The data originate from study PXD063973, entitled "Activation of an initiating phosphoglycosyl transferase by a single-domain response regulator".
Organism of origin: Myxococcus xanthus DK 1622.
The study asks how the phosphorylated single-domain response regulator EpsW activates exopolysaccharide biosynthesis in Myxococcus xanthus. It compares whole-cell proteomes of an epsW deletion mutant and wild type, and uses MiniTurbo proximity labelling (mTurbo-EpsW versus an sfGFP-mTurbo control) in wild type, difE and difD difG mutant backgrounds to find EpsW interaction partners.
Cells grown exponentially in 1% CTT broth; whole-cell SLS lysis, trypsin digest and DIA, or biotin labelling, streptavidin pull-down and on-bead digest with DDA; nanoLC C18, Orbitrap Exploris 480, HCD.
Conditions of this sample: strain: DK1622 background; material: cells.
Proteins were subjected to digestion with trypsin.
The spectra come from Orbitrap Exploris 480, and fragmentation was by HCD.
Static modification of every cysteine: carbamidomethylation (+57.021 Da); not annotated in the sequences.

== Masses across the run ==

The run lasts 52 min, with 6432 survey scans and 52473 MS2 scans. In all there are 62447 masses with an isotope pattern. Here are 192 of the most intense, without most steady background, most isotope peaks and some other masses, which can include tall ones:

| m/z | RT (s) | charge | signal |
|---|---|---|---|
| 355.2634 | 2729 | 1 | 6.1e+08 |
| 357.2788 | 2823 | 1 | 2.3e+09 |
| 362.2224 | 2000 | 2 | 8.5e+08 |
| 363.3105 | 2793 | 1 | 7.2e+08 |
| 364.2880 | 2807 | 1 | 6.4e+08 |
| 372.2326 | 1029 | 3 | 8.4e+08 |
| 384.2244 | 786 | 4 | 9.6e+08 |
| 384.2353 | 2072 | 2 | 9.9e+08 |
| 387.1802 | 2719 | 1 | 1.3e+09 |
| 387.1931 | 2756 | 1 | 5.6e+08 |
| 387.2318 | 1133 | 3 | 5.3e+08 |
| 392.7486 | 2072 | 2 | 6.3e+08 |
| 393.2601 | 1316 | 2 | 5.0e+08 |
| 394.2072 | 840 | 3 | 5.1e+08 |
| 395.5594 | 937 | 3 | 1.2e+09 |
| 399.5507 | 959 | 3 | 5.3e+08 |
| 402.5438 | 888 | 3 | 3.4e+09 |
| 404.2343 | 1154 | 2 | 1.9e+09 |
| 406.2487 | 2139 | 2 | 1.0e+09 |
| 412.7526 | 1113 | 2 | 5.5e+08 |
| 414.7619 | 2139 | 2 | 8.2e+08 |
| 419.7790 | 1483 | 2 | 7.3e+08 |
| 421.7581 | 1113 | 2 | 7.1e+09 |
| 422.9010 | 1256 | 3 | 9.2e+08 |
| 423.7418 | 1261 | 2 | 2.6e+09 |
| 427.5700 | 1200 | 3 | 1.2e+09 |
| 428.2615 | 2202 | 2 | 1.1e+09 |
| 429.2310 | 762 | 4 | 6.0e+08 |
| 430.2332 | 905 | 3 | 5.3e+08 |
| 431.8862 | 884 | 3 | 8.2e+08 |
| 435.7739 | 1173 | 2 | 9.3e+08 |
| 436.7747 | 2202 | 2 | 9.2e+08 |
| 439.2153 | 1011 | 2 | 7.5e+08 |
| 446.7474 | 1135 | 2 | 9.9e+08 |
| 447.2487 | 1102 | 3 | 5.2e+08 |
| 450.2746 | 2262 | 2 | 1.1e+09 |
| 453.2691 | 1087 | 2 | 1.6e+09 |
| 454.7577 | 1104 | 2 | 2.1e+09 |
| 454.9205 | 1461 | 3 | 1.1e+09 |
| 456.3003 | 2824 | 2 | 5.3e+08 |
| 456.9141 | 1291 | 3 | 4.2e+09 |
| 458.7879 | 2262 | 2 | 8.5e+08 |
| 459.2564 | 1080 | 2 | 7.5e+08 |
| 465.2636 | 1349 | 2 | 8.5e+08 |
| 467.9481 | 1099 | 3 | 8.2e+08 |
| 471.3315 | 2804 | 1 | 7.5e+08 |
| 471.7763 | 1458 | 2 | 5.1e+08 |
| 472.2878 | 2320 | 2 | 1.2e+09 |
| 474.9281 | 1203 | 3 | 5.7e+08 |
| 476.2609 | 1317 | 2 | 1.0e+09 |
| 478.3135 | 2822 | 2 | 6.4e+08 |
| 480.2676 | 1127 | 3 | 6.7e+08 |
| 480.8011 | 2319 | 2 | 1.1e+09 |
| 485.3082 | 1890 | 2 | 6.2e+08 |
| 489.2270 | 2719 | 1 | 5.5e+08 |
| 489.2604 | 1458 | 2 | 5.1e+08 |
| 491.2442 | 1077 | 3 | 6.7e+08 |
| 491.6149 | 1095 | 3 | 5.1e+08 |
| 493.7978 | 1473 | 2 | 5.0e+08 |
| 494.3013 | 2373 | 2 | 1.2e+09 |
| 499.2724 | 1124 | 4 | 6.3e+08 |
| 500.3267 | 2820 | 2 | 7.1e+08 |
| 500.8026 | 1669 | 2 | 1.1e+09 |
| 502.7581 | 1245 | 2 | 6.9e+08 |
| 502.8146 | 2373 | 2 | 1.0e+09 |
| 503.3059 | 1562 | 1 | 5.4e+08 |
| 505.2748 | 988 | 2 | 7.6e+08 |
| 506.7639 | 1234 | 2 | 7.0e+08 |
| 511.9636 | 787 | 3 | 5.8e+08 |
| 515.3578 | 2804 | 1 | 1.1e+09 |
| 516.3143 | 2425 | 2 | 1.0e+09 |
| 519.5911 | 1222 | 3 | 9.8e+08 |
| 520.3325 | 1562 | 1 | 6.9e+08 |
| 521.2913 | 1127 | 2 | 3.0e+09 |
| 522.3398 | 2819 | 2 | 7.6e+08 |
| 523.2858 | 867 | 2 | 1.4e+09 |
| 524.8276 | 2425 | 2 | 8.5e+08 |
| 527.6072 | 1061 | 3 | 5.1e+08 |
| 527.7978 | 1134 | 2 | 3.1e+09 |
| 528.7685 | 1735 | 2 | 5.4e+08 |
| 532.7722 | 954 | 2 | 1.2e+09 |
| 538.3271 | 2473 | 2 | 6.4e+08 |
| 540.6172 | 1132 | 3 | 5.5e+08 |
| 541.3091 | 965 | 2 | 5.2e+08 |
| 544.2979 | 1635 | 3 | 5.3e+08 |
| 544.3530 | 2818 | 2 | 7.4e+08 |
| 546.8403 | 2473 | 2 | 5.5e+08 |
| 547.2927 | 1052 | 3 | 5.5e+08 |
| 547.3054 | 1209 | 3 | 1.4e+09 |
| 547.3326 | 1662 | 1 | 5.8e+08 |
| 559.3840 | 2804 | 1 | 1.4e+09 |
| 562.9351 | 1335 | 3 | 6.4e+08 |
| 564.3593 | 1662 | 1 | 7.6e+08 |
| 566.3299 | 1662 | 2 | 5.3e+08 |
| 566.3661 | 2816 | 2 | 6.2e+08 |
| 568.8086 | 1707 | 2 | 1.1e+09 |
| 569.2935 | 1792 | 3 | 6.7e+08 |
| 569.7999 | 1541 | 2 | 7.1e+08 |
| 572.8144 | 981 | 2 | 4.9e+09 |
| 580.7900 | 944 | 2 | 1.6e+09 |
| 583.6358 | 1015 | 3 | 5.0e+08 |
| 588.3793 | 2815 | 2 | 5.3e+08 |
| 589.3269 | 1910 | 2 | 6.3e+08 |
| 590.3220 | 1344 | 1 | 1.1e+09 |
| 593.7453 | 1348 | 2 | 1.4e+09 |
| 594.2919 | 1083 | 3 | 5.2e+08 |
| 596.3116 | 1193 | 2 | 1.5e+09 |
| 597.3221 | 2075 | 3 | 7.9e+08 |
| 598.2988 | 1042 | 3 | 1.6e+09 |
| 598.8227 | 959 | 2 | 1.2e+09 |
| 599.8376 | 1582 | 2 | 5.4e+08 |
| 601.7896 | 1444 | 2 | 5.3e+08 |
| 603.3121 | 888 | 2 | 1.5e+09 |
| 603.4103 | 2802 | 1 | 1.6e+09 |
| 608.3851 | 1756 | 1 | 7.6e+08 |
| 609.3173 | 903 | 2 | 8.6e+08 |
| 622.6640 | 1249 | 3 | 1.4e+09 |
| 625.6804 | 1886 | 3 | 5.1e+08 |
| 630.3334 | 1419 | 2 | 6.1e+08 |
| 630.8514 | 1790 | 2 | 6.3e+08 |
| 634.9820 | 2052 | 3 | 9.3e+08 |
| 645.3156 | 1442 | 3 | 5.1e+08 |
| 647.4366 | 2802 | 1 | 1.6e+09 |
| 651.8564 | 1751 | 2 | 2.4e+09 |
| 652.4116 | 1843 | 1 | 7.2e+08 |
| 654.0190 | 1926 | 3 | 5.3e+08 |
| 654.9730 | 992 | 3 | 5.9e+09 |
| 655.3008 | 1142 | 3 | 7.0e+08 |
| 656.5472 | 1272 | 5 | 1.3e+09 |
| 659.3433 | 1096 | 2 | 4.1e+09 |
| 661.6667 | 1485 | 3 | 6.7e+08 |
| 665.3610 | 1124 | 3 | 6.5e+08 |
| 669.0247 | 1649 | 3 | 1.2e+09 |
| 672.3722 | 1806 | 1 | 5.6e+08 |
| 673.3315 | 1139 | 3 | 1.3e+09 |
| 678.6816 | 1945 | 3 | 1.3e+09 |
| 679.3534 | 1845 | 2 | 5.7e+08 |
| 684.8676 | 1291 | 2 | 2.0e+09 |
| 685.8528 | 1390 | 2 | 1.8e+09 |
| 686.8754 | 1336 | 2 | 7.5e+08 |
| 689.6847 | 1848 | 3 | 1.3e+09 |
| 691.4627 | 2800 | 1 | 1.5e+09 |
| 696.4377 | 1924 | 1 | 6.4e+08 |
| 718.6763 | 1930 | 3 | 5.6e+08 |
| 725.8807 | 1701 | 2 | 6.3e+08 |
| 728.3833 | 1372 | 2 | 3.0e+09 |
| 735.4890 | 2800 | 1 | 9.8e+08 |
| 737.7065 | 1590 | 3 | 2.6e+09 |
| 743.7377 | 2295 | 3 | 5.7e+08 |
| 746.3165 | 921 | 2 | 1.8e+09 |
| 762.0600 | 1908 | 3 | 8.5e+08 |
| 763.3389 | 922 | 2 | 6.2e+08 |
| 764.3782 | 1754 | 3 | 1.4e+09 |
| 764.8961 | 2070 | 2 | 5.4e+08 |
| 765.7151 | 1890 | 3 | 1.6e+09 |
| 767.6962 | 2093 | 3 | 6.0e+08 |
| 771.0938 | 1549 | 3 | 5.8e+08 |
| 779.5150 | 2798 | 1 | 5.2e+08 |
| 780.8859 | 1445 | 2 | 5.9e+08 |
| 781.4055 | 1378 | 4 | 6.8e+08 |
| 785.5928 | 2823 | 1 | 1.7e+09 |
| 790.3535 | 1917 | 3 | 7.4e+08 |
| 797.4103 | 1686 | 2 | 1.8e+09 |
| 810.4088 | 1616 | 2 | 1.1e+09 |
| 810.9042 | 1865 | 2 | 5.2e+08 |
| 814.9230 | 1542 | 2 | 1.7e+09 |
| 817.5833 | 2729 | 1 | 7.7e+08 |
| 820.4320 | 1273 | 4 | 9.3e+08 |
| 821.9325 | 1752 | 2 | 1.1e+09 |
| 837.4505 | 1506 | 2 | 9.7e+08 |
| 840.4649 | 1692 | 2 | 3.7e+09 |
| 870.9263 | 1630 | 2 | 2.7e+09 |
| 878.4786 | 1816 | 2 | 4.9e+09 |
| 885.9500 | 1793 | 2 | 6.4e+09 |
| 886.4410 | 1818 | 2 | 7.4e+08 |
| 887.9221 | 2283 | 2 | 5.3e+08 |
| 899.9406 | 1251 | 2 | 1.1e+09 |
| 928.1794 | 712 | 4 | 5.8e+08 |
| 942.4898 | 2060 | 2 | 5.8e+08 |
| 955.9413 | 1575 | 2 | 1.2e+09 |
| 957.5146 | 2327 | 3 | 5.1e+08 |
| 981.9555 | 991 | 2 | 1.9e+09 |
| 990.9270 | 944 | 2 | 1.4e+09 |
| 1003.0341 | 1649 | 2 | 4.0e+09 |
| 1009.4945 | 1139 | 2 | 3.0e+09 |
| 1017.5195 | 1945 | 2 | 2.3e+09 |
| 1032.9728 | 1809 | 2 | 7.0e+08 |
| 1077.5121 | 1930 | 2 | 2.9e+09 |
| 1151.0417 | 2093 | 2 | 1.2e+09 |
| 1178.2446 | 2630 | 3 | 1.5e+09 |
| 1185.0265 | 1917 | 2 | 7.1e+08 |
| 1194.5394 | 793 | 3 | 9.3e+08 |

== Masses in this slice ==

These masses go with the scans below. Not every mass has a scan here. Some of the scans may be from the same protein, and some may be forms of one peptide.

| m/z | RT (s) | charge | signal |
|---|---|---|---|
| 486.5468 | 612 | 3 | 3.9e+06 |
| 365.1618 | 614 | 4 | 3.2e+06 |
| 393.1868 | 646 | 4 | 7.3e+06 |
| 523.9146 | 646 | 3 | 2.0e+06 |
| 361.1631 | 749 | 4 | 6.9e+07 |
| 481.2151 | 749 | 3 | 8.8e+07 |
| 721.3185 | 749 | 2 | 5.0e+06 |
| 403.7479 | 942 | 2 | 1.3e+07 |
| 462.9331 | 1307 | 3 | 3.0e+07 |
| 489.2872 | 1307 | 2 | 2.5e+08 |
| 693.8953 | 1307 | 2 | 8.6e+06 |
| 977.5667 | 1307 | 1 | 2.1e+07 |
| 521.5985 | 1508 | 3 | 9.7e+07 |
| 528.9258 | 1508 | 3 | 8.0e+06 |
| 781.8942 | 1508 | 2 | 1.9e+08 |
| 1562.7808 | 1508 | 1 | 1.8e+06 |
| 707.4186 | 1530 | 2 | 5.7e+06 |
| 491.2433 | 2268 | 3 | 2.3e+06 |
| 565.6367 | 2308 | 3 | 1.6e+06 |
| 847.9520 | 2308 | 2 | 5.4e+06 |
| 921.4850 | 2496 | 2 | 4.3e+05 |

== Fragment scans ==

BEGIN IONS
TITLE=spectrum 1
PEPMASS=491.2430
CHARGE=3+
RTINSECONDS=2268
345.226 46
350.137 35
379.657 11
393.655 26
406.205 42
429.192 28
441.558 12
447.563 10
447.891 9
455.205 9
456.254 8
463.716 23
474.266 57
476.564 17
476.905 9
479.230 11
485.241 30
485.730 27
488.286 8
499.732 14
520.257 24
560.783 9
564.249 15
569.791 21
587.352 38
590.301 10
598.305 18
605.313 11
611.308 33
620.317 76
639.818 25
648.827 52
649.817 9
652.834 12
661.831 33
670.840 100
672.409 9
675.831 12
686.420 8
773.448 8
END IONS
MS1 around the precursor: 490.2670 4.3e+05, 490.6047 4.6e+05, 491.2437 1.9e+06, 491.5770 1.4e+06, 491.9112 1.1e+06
Identified fragments:
670.840	y12++
620.317	y11++
474.266	y4
345.226	y3
587.352	y5
661.831	y12-H2O++
611.308	y11-H2O++
485.241	precursor-H2O+++
520.257	y9++
463.716	y8++
569.791	y10++
447.563	y12+++
455.205	y8-NH3++
560.783	y10-H2O++
773.448	y7
456.254	y4-H2O
686.420	y6
Best candidate: MTTVIDSVLEGLR + a calcium ion in place of two protons (+37.947 Da) (site open)
Match confidence: strong, 90%

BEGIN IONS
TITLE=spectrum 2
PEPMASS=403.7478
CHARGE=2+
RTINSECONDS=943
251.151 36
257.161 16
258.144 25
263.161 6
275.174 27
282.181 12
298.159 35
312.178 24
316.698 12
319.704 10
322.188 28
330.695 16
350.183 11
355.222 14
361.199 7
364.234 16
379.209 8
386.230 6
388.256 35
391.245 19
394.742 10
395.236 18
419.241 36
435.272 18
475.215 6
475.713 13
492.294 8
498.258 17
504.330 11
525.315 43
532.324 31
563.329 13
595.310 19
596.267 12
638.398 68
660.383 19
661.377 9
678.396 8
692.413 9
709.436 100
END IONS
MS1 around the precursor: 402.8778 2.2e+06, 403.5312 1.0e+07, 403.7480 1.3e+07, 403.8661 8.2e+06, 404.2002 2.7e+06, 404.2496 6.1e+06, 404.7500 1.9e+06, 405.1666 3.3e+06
Identified fragments:
709.436	y6
638.398	y5
525.315	y4
419.241	b4
251.151	internal LH
388.256	y3
532.324	b5
322.188	internal ALH
275.174	y2
258.144	y2-NH3
391.245	a4
660.383	b6
395.236	precursor-NH3++
435.272	internal ALHL
330.695	b6++
257.161	y2-H2O
364.234	internal LHL
355.222	y6++
282.181	b3
504.330	a5
394.742	precursor-H2O++
319.704	y5++
692.413	y6-NH3
492.294	internal LHLQ
379.209	internal HLQ
263.161	y4++
Best candidate: PALHLQK
Match confidence: very strong, 99%

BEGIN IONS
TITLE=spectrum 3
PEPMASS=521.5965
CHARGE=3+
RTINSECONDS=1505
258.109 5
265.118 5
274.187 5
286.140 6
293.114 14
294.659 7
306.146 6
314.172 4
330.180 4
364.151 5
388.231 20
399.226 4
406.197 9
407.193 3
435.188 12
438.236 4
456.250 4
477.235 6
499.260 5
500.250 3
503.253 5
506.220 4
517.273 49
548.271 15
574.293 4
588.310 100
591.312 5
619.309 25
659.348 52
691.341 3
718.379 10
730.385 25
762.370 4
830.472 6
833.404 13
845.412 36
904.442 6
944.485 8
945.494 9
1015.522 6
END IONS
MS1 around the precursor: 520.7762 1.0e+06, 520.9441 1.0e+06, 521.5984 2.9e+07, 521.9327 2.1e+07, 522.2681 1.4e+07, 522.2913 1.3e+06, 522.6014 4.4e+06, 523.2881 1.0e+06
Identified fragments:
588.310	y5
659.348	y6
517.273	y4
845.412	y8
619.309	b6
730.385	y7
388.231	y3
548.271	b5
293.114	internal YE
833.404	b8
435.188	b4
718.379	b7
406.197	internal YEL
945.494	y9 isotope
944.485	y9
294.659	y5++
477.235	internal AYEL
904.442	b9
1015.522	y10
306.146	b3
286.140	internal AVD
591.312	a6
364.151	internal AYE
274.187	y2
258.109	internal DAA
265.118	internal YE-CO
499.260	y4-H2O
314.172	internal ELA
399.226	internal LAVD
330.180	y6++
407.193	a4
500.250	y4-NH3
Best candidate: AAYELAVDAAAENVR
Match confidence: very strong, 99%

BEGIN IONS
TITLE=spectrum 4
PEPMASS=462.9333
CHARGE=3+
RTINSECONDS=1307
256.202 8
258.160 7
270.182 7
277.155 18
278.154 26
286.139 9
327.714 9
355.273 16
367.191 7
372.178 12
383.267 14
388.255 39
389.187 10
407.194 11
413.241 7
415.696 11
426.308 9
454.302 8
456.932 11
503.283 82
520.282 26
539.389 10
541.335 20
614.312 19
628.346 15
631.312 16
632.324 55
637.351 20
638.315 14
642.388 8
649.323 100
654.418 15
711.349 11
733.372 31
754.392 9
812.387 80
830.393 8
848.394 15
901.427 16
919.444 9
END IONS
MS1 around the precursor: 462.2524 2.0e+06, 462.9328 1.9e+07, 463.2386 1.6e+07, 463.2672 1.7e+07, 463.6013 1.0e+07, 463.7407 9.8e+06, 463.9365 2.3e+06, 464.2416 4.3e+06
Identified fragments:
503.283	y5
632.324	y6
388.255	y4
733.372	y7
637.351	y12++
614.312	y6-H2O
355.273	b3
901.427	y9-H2O
654.418	b6
848.394	y8
628.346	y12-H2O++
456.932	precursor-H2O+++
415.696	y8-H2O++
539.389	b5
286.139	internal DGL
327.714	b6++
919.444	y9
426.308	internal KLLA
830.393	y8-H2O
367.191	y7++
413.241	internal LLAD
Best candidate: IKLLADTEDGLAK
Match confidence: very strong, 99%
Further peaks fit a co-eluting peptide: LYELEMK, 2+, precursor 463.24. Ions: b2 277.155, y2 278.154, y3 407.194, y4 520.282, y5 649.323, y6 812.387

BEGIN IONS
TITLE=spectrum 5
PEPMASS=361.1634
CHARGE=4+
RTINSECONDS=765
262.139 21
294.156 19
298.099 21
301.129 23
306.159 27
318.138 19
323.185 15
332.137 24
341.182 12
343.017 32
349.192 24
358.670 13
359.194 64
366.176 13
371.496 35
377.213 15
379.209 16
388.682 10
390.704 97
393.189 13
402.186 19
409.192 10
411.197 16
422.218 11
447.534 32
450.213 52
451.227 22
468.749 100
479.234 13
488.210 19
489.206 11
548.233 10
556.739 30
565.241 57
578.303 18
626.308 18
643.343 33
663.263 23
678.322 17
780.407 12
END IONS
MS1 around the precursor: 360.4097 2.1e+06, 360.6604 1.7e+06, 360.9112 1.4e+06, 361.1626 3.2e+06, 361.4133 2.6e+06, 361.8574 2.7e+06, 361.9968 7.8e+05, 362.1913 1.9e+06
Identified fragments:
565.241	y5
450.213	y4
371.496	y9+++
447.534	y11+++
556.739	y9++
306.159	y2
488.210	y8++
678.322	y6
366.176	internal DLH
393.189	y3
409.192	y10+++
Best candidate: TDLHCHLDGSMR
Match confidence: very strong, 99%

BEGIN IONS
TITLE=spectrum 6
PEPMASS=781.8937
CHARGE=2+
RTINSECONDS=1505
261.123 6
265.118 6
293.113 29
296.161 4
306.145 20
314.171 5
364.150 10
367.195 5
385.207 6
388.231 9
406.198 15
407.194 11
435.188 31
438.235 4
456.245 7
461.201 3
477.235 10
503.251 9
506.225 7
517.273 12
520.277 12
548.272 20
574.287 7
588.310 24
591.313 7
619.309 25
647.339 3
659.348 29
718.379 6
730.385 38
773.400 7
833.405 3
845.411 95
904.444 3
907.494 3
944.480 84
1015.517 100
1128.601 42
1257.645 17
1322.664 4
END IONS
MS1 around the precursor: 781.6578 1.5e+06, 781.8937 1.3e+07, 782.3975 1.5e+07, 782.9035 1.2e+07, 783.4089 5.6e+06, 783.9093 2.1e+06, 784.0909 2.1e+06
Same neutral mass as scan 3, in a different charge state and at about the same time. Recurring here: scan 3's y3, y4, y5, y6, y7, y8, y9 and y10.
Identified fragments:
1015.517	y10
845.411	y8
944.480	y9
1128.601	y11
730.385	y7
435.188	b4
293.113	internal YE
659.348	y6
619.309	b6
588.310	y5
548.272	b5
306.145	b3
1257.645	y12
406.198	internal YEL
520.277	a5
517.273	y4
407.194	a4
477.235	internal AYEL
364.150	internal AYE
388.231	y3
591.313	a6
718.379	b7
265.118	internal YE-CO
314.171	internal ELA
296.161	internal ELA-H2O
904.444	b9
833.405	b8
Best candidate: AAYELAVDAAAENVR
Match confidence: very strong, 99%

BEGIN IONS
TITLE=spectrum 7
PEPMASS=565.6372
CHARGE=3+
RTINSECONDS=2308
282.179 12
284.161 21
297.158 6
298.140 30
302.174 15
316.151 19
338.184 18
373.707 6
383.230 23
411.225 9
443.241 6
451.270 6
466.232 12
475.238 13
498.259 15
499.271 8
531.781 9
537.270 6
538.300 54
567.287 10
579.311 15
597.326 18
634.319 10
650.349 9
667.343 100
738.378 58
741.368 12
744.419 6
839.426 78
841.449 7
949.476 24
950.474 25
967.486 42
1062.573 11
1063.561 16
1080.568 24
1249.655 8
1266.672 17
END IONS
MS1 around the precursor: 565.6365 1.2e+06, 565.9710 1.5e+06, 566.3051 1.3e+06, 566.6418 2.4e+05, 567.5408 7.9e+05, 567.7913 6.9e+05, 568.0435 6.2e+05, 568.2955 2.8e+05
Identified fragments:
667.343	y5
839.426	y7
738.378	y6
538.300	y4
967.486	y8
298.140	b3-H2O
950.474	y8-H2O isotope
949.476	y8-H2O
1080.568	y9
284.161	internal TLS-H2O
316.151	b3
338.184	y2
597.326	b6-H2O
1266.672	y11
498.259	b5-H2O
302.174	internal TLS
475.238	y8-H2O++
531.781	y9-H2O++
411.225	b4-H2O
1249.655	y11-NH3
451.270	y3
Best candidate: DVTLSVLQTAESLYR
Match confidence: very strong, 99%

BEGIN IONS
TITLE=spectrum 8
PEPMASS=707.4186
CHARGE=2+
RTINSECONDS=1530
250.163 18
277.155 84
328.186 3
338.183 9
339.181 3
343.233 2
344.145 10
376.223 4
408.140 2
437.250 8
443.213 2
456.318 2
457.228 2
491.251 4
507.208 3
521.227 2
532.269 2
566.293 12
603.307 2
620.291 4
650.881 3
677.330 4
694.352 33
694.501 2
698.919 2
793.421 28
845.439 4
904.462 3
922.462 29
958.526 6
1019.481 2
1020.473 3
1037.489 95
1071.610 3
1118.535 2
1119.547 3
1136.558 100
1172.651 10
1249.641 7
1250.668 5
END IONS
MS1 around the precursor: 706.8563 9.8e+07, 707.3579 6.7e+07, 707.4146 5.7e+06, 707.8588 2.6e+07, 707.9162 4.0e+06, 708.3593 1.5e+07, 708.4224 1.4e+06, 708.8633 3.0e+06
Identified fragments:
1172.651	y10
958.526	y8
845.439	y7
650.881	y11++
1071.610	y9
603.307	y5
698.919	precursor-NH3++
532.269	y4
456.318	b4
343.233	b3
Best candidate: LKTILELAEQQK
Match confidence: strong, 90%
Further peaks fit a co-eluting peptide: YLVDEVQEVYR, 2+, precursor 706.86. Ions: b2 277.155, y2 338.183, b3 376.223, y3 437.250, b4 491.251, y4 566.293, b5 620.291, y5 694.352, y6 793.421, y7 922.462, y8 1037.489, y9 1136.558, y10 1249.641

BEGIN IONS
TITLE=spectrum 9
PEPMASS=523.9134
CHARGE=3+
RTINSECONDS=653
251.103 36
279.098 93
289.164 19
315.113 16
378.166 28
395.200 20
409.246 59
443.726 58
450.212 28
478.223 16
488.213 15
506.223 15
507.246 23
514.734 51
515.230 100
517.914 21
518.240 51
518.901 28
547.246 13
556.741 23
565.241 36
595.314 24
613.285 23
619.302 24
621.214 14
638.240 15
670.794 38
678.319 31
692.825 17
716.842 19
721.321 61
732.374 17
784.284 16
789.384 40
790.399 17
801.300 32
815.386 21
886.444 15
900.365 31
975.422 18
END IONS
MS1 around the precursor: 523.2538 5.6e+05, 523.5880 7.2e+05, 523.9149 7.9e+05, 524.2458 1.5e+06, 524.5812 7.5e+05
Compared with scan 5, this peptide measures about 128.09 Da heavier. Shared peaks include that scan's y4, y5, y6, y8++ and y9++.
Identified fragments:
721.321	y12++
518.240	precursor-NH3+++
670.794	y11++
565.241	y5
678.319	y6
450.212	y4
595.314	b5
556.741	y9++
613.285	y10++
815.386	y7
517.914	precursor-H2O+++
289.164	b5-H2O++
975.422	y8
488.213	y8++
Best candidate: KTDLHCHLDGSMR
Match confidence: very strong, 99%

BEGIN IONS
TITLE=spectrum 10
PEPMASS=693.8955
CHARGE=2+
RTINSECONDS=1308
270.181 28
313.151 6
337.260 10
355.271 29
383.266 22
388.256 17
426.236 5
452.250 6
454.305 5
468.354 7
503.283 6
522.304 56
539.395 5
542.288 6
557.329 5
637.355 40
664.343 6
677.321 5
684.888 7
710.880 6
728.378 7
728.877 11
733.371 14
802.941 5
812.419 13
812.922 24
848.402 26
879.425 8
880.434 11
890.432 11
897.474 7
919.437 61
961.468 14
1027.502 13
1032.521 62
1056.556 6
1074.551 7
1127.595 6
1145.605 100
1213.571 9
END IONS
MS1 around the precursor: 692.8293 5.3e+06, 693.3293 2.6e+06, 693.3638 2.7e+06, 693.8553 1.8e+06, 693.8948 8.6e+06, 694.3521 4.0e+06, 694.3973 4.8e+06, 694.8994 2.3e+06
Same neutral mass as scan 4, in a different charge state and at about the same time. The peaks in common include scan 4's b3, b5, y4, y5, y7, y8, y9 and y12++.
Identified fragments:
1145.605	y11
1032.521	y10
919.437	y9
637.355	y12++
355.271	b3
848.402	y8
388.256	y4
733.371	y7
337.260	b3-H2O
468.354	b4
684.888	precursor-H2O++
503.283	y5
1127.595	y11-H2O
1056.556	b10
539.395	b5
Best candidate: IKLLADTEDGLAK
Match confidence: very strong, 99%

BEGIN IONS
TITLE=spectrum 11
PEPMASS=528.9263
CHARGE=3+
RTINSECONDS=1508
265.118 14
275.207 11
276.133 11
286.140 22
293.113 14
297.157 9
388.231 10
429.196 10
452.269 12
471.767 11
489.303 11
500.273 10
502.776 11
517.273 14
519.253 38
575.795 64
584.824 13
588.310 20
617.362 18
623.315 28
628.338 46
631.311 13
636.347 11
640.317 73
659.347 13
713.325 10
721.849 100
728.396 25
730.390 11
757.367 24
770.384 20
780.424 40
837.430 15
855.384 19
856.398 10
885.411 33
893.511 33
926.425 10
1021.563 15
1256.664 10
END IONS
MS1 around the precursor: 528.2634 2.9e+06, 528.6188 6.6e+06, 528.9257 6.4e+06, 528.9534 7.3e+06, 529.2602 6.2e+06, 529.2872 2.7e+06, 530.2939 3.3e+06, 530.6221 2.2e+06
Compared with scan 6, the neutral mass is about 21.98 Da heavier. The peaks in common include scan 6's y3, y4, y5, y6 and y7. Moved by the same mass: that scan's b8 to 855.384, b9 to 926.425.
Identified fragments:
721.849	y13++
640.317	y12++
575.795	y11++
519.253	y10++
757.367	y14++
588.310	y5
855.384	b8
293.113	internal YE
517.273	y4
265.118	internal YE-CO
659.347	y6
631.311	y12-H2O++
730.390	y7
388.231	y3
926.425	b9
Best candidate: AAYELAVDAAAENVR plus a sodium ion in place of a proton (+21.982 Da), site not determined
Match confidence: strong, 90%

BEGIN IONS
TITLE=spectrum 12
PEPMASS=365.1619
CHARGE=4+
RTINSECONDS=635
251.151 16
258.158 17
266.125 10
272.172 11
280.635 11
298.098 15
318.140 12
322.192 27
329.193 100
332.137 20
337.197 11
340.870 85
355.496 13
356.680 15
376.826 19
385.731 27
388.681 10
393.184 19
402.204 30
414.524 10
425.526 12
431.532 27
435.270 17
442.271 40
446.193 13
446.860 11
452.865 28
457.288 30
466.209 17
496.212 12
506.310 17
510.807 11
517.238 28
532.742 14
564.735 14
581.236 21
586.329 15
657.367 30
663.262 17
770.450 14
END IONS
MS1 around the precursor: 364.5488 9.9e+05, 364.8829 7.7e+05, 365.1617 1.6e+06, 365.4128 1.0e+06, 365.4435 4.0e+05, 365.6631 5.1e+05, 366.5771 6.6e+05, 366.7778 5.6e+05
Against scan 5, this peptide measures about 15.99 Da heavier. Shifted by that mass, divided by the ion's charge: scan 5's y4 to 466.209, y5 to 581.236, y8++ to 496.212, y9++ to 564.735, y9+++ to 376.826.
Identified fragments:
452.865	y11+++
517.238	y5-CH4SO
581.236	y5
376.826	y9+++
466.209	y4
258.158	y2-CH4SO
532.742	y9-CH4SO++
564.735	y9++
496.212	y8++
414.524	y10+++
Best candidate: TDLHCHLDGSM(+15.99)R
Match confidence: strong, 90%

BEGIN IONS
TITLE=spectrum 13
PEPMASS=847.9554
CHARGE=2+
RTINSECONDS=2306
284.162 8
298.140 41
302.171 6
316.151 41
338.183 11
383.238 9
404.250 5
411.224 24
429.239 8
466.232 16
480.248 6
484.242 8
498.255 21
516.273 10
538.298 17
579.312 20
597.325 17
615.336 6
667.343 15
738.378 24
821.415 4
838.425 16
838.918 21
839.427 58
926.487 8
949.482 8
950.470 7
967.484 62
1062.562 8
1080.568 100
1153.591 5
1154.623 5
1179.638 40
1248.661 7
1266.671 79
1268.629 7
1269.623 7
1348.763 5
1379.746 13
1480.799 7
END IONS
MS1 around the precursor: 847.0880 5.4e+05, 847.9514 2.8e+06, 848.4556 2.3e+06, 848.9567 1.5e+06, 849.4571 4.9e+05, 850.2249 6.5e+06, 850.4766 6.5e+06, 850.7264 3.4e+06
Same neutral mass as scan 7, at another charge and at about the same time. Recurring here: scan 7's y2, y4, y5, y6, y7, y8, y9 and y11.
Identified fragments:
1080.568	y9
1266.671	y11
967.484	y8
839.427	y7
298.140	b3-H2O
316.151	b3
1179.638	y10
411.224	b4-H2O
738.378	y6
498.255	b5-H2O
597.325	b6-H2O
538.298	y4
667.343	y5
1379.746	y12
338.183	y2
284.162	internal TLS-H2O
429.239	b4
949.482	y8-H2O
484.242	y8++
1062.562	y9-H2O
1248.661	y11-H2O
1480.799	y13
615.336	b6
302.171	internal TLS
821.415	y7-H2O
Best candidate: DVTLSVLQTAESLYR
Match confidence: very strong, 99%

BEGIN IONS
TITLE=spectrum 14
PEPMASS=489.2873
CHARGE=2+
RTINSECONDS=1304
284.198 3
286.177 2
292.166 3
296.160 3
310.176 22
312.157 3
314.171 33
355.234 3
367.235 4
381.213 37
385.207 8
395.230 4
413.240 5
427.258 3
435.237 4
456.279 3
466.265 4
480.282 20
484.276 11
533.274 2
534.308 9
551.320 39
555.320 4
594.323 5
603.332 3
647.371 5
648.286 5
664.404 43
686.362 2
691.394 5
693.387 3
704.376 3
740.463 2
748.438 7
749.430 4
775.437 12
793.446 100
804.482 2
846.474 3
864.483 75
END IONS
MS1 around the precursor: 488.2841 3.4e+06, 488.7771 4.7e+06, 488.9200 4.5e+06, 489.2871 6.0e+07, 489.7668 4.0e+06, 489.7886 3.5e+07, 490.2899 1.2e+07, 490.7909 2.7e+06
Identified fragments:
793.446	y7
864.483	y8
664.404	y6
551.320	y5
381.213	y3
314.171	b3
310.176	y2
480.282	y4
775.437	y7-H2O
385.207	internal AELA
647.371	y6-NH3
413.240	internal ELAV
846.474	y8-H2O
296.160	b3-H2O
284.198	internal LAV
355.234	internal LAVA
427.258	b4
292.166	y2-H2O
286.177	a3
Best candidate: LAELAVAYK
Match confidence: very strong, 99%

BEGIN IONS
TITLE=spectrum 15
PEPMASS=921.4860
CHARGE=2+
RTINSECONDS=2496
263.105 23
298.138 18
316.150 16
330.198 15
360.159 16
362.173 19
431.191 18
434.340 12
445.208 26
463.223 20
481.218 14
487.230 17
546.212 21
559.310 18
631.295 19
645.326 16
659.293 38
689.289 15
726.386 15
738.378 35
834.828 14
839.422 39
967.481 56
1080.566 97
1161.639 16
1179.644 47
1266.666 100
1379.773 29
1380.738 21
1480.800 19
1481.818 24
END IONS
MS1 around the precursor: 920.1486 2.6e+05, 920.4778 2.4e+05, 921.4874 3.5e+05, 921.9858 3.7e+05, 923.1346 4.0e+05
Against scan 13, this peptide measures about 147.06 Da heavier. The peaks in common include scan 13's y6, y7, y8, y9, y10, y11, y12 and y13. Shifted by that mass: that scan's b3 to 463.223 (b4 here).
Identified fragments:
1266.666	y11
1080.566	y9
967.481	y8
1179.644	y10
839.422	y7
738.378	y6
1379.773	y12
445.208	b4-H2O
263.105	b2
463.223	b4
1480.800	y13
362.173	b3
298.138	internal DVT-H2O
316.150	internal DVT
1161.639	y10-H2O
645.326	b6-H2O
Best candidate: FDVTLSVLQTAESLYR
Match confidence: very strong, 99%

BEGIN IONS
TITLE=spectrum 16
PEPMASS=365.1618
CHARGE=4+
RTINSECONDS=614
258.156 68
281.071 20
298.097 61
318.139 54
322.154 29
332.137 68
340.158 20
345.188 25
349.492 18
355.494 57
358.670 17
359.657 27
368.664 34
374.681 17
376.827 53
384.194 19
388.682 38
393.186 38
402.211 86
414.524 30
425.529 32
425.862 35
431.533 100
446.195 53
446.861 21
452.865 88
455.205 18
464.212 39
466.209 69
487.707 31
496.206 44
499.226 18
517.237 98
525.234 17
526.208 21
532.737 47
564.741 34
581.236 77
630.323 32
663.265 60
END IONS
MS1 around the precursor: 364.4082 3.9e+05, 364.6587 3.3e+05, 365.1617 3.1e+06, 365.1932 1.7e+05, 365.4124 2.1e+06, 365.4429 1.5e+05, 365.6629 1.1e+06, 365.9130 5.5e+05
Same precursor as scan 12 and at about the same time. Recurring here: that scan's y4, y5, y8++, y9++, y9+++, y10+++ and y11+++.
Identified fragments:
517.237	y5-CH4SO
452.865	y11+++
402.211	y4-CH4SO
581.236	y5
466.209	y4
258.156	y2-CH4SO
376.827	y9+++
532.737	y9-CH4SO++
496.206	y8++
464.212	y8-CH4SO++
564.741	y9++
630.323	y6-CH4SO
487.707	b8-H2O++
414.524	y10+++
322.154	y2
345.188	y3-CH4SO
526.208	internal DLHC
525.234	b9++
Best candidate: TDLHCHLDGSM(+15.99)R
Match confidence: very strong, 99%

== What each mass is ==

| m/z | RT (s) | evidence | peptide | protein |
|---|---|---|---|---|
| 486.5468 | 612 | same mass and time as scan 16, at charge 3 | TDLHCHLDGSM(+15.99)R | adenosine deaminase (A0AAE6FXB9) |
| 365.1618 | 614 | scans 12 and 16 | TDLHCHLDGSM(+15.99)R | adenosine deaminase (A0AAE6FXB9) |
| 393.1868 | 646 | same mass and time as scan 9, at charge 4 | KTDLHCHLDGSMR | adenosine deaminase (A0AAE6FXB9) |
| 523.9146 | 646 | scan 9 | KTDLHCHLDGSMR | adenosine deaminase (A0AAE6FXB9) |
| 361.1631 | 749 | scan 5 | TDLHCHLDGSMR | adenosine deaminase (A0AAE6FXB9) |
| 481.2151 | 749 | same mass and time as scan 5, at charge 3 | TDLHCHLDGSMR | adenosine deaminase (A0AAE6FXB9) |
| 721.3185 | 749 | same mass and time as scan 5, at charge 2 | TDLHCHLDGSMR | adenosine deaminase (A0AAE6FXB9) |
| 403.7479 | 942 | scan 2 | PALHLQK | adenosine deaminase (A0AAE6FXB9) |
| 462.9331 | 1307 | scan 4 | IKLLADTEDGLAK | adenosine deaminase (A0AAE6FXB9) |
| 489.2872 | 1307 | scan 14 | LAELAVAYK | adenosine deaminase (A0AAE6FXB9) |
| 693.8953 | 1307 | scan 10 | IKLLADTEDGLAK | adenosine deaminase (A0AAE6FXB9) |
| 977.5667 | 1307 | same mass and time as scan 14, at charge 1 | LAELAVAYK | adenosine deaminase (A0AAE6FXB9) |
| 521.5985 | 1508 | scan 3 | AAYELAVDAAAENVR | adenosine deaminase (A0AAE6FXB9) |
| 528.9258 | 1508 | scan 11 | AAYELAVDAAAENVR and a sodium ion in place of a proton (+21.982 Da), position not fixed by the fragments | adenosine deaminase (A0AAE6FXB9) |
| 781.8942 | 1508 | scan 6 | AAYELAVDAAAENVR | adenosine deaminase (A0AAE6FXB9) |
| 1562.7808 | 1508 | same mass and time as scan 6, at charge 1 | AAYELAVDAAAENVR | adenosine deaminase (A0AAE6FXB9) |
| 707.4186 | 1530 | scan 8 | LKTILELAEQQK | adenosine deaminase (A0AAE6FXB9) |
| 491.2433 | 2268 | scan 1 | MTTVIDSVLEGLR with a calcium ion in place of two protons (+37.947 Da) (unlocalised) | adenosine deaminase (A0AAE6FXB9) |
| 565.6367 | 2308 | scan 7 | DVTLSVLQTAESLYR | adenosine deaminase (A0AAE6FXB9) |
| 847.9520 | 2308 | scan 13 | DVTLSVLQTAESLYR | adenosine deaminase (A0AAE6FXB9) |
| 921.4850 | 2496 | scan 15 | FDVTLSVLQTAESLYR | adenosine deaminase (A0AAE6FXB9) |

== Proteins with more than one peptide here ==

- Scans 1, 2, 3, 4, 5, 6, 7, 8, 9, 10, 11, 12, 13, 14, 15 and 16: 10 peptides of adenosine deaminase (BHS09_07510, A0AAE6FXB9). These scans cover residues 42-79, 97-127, 135-141, 145-157 and 185-193 of its 386 residues.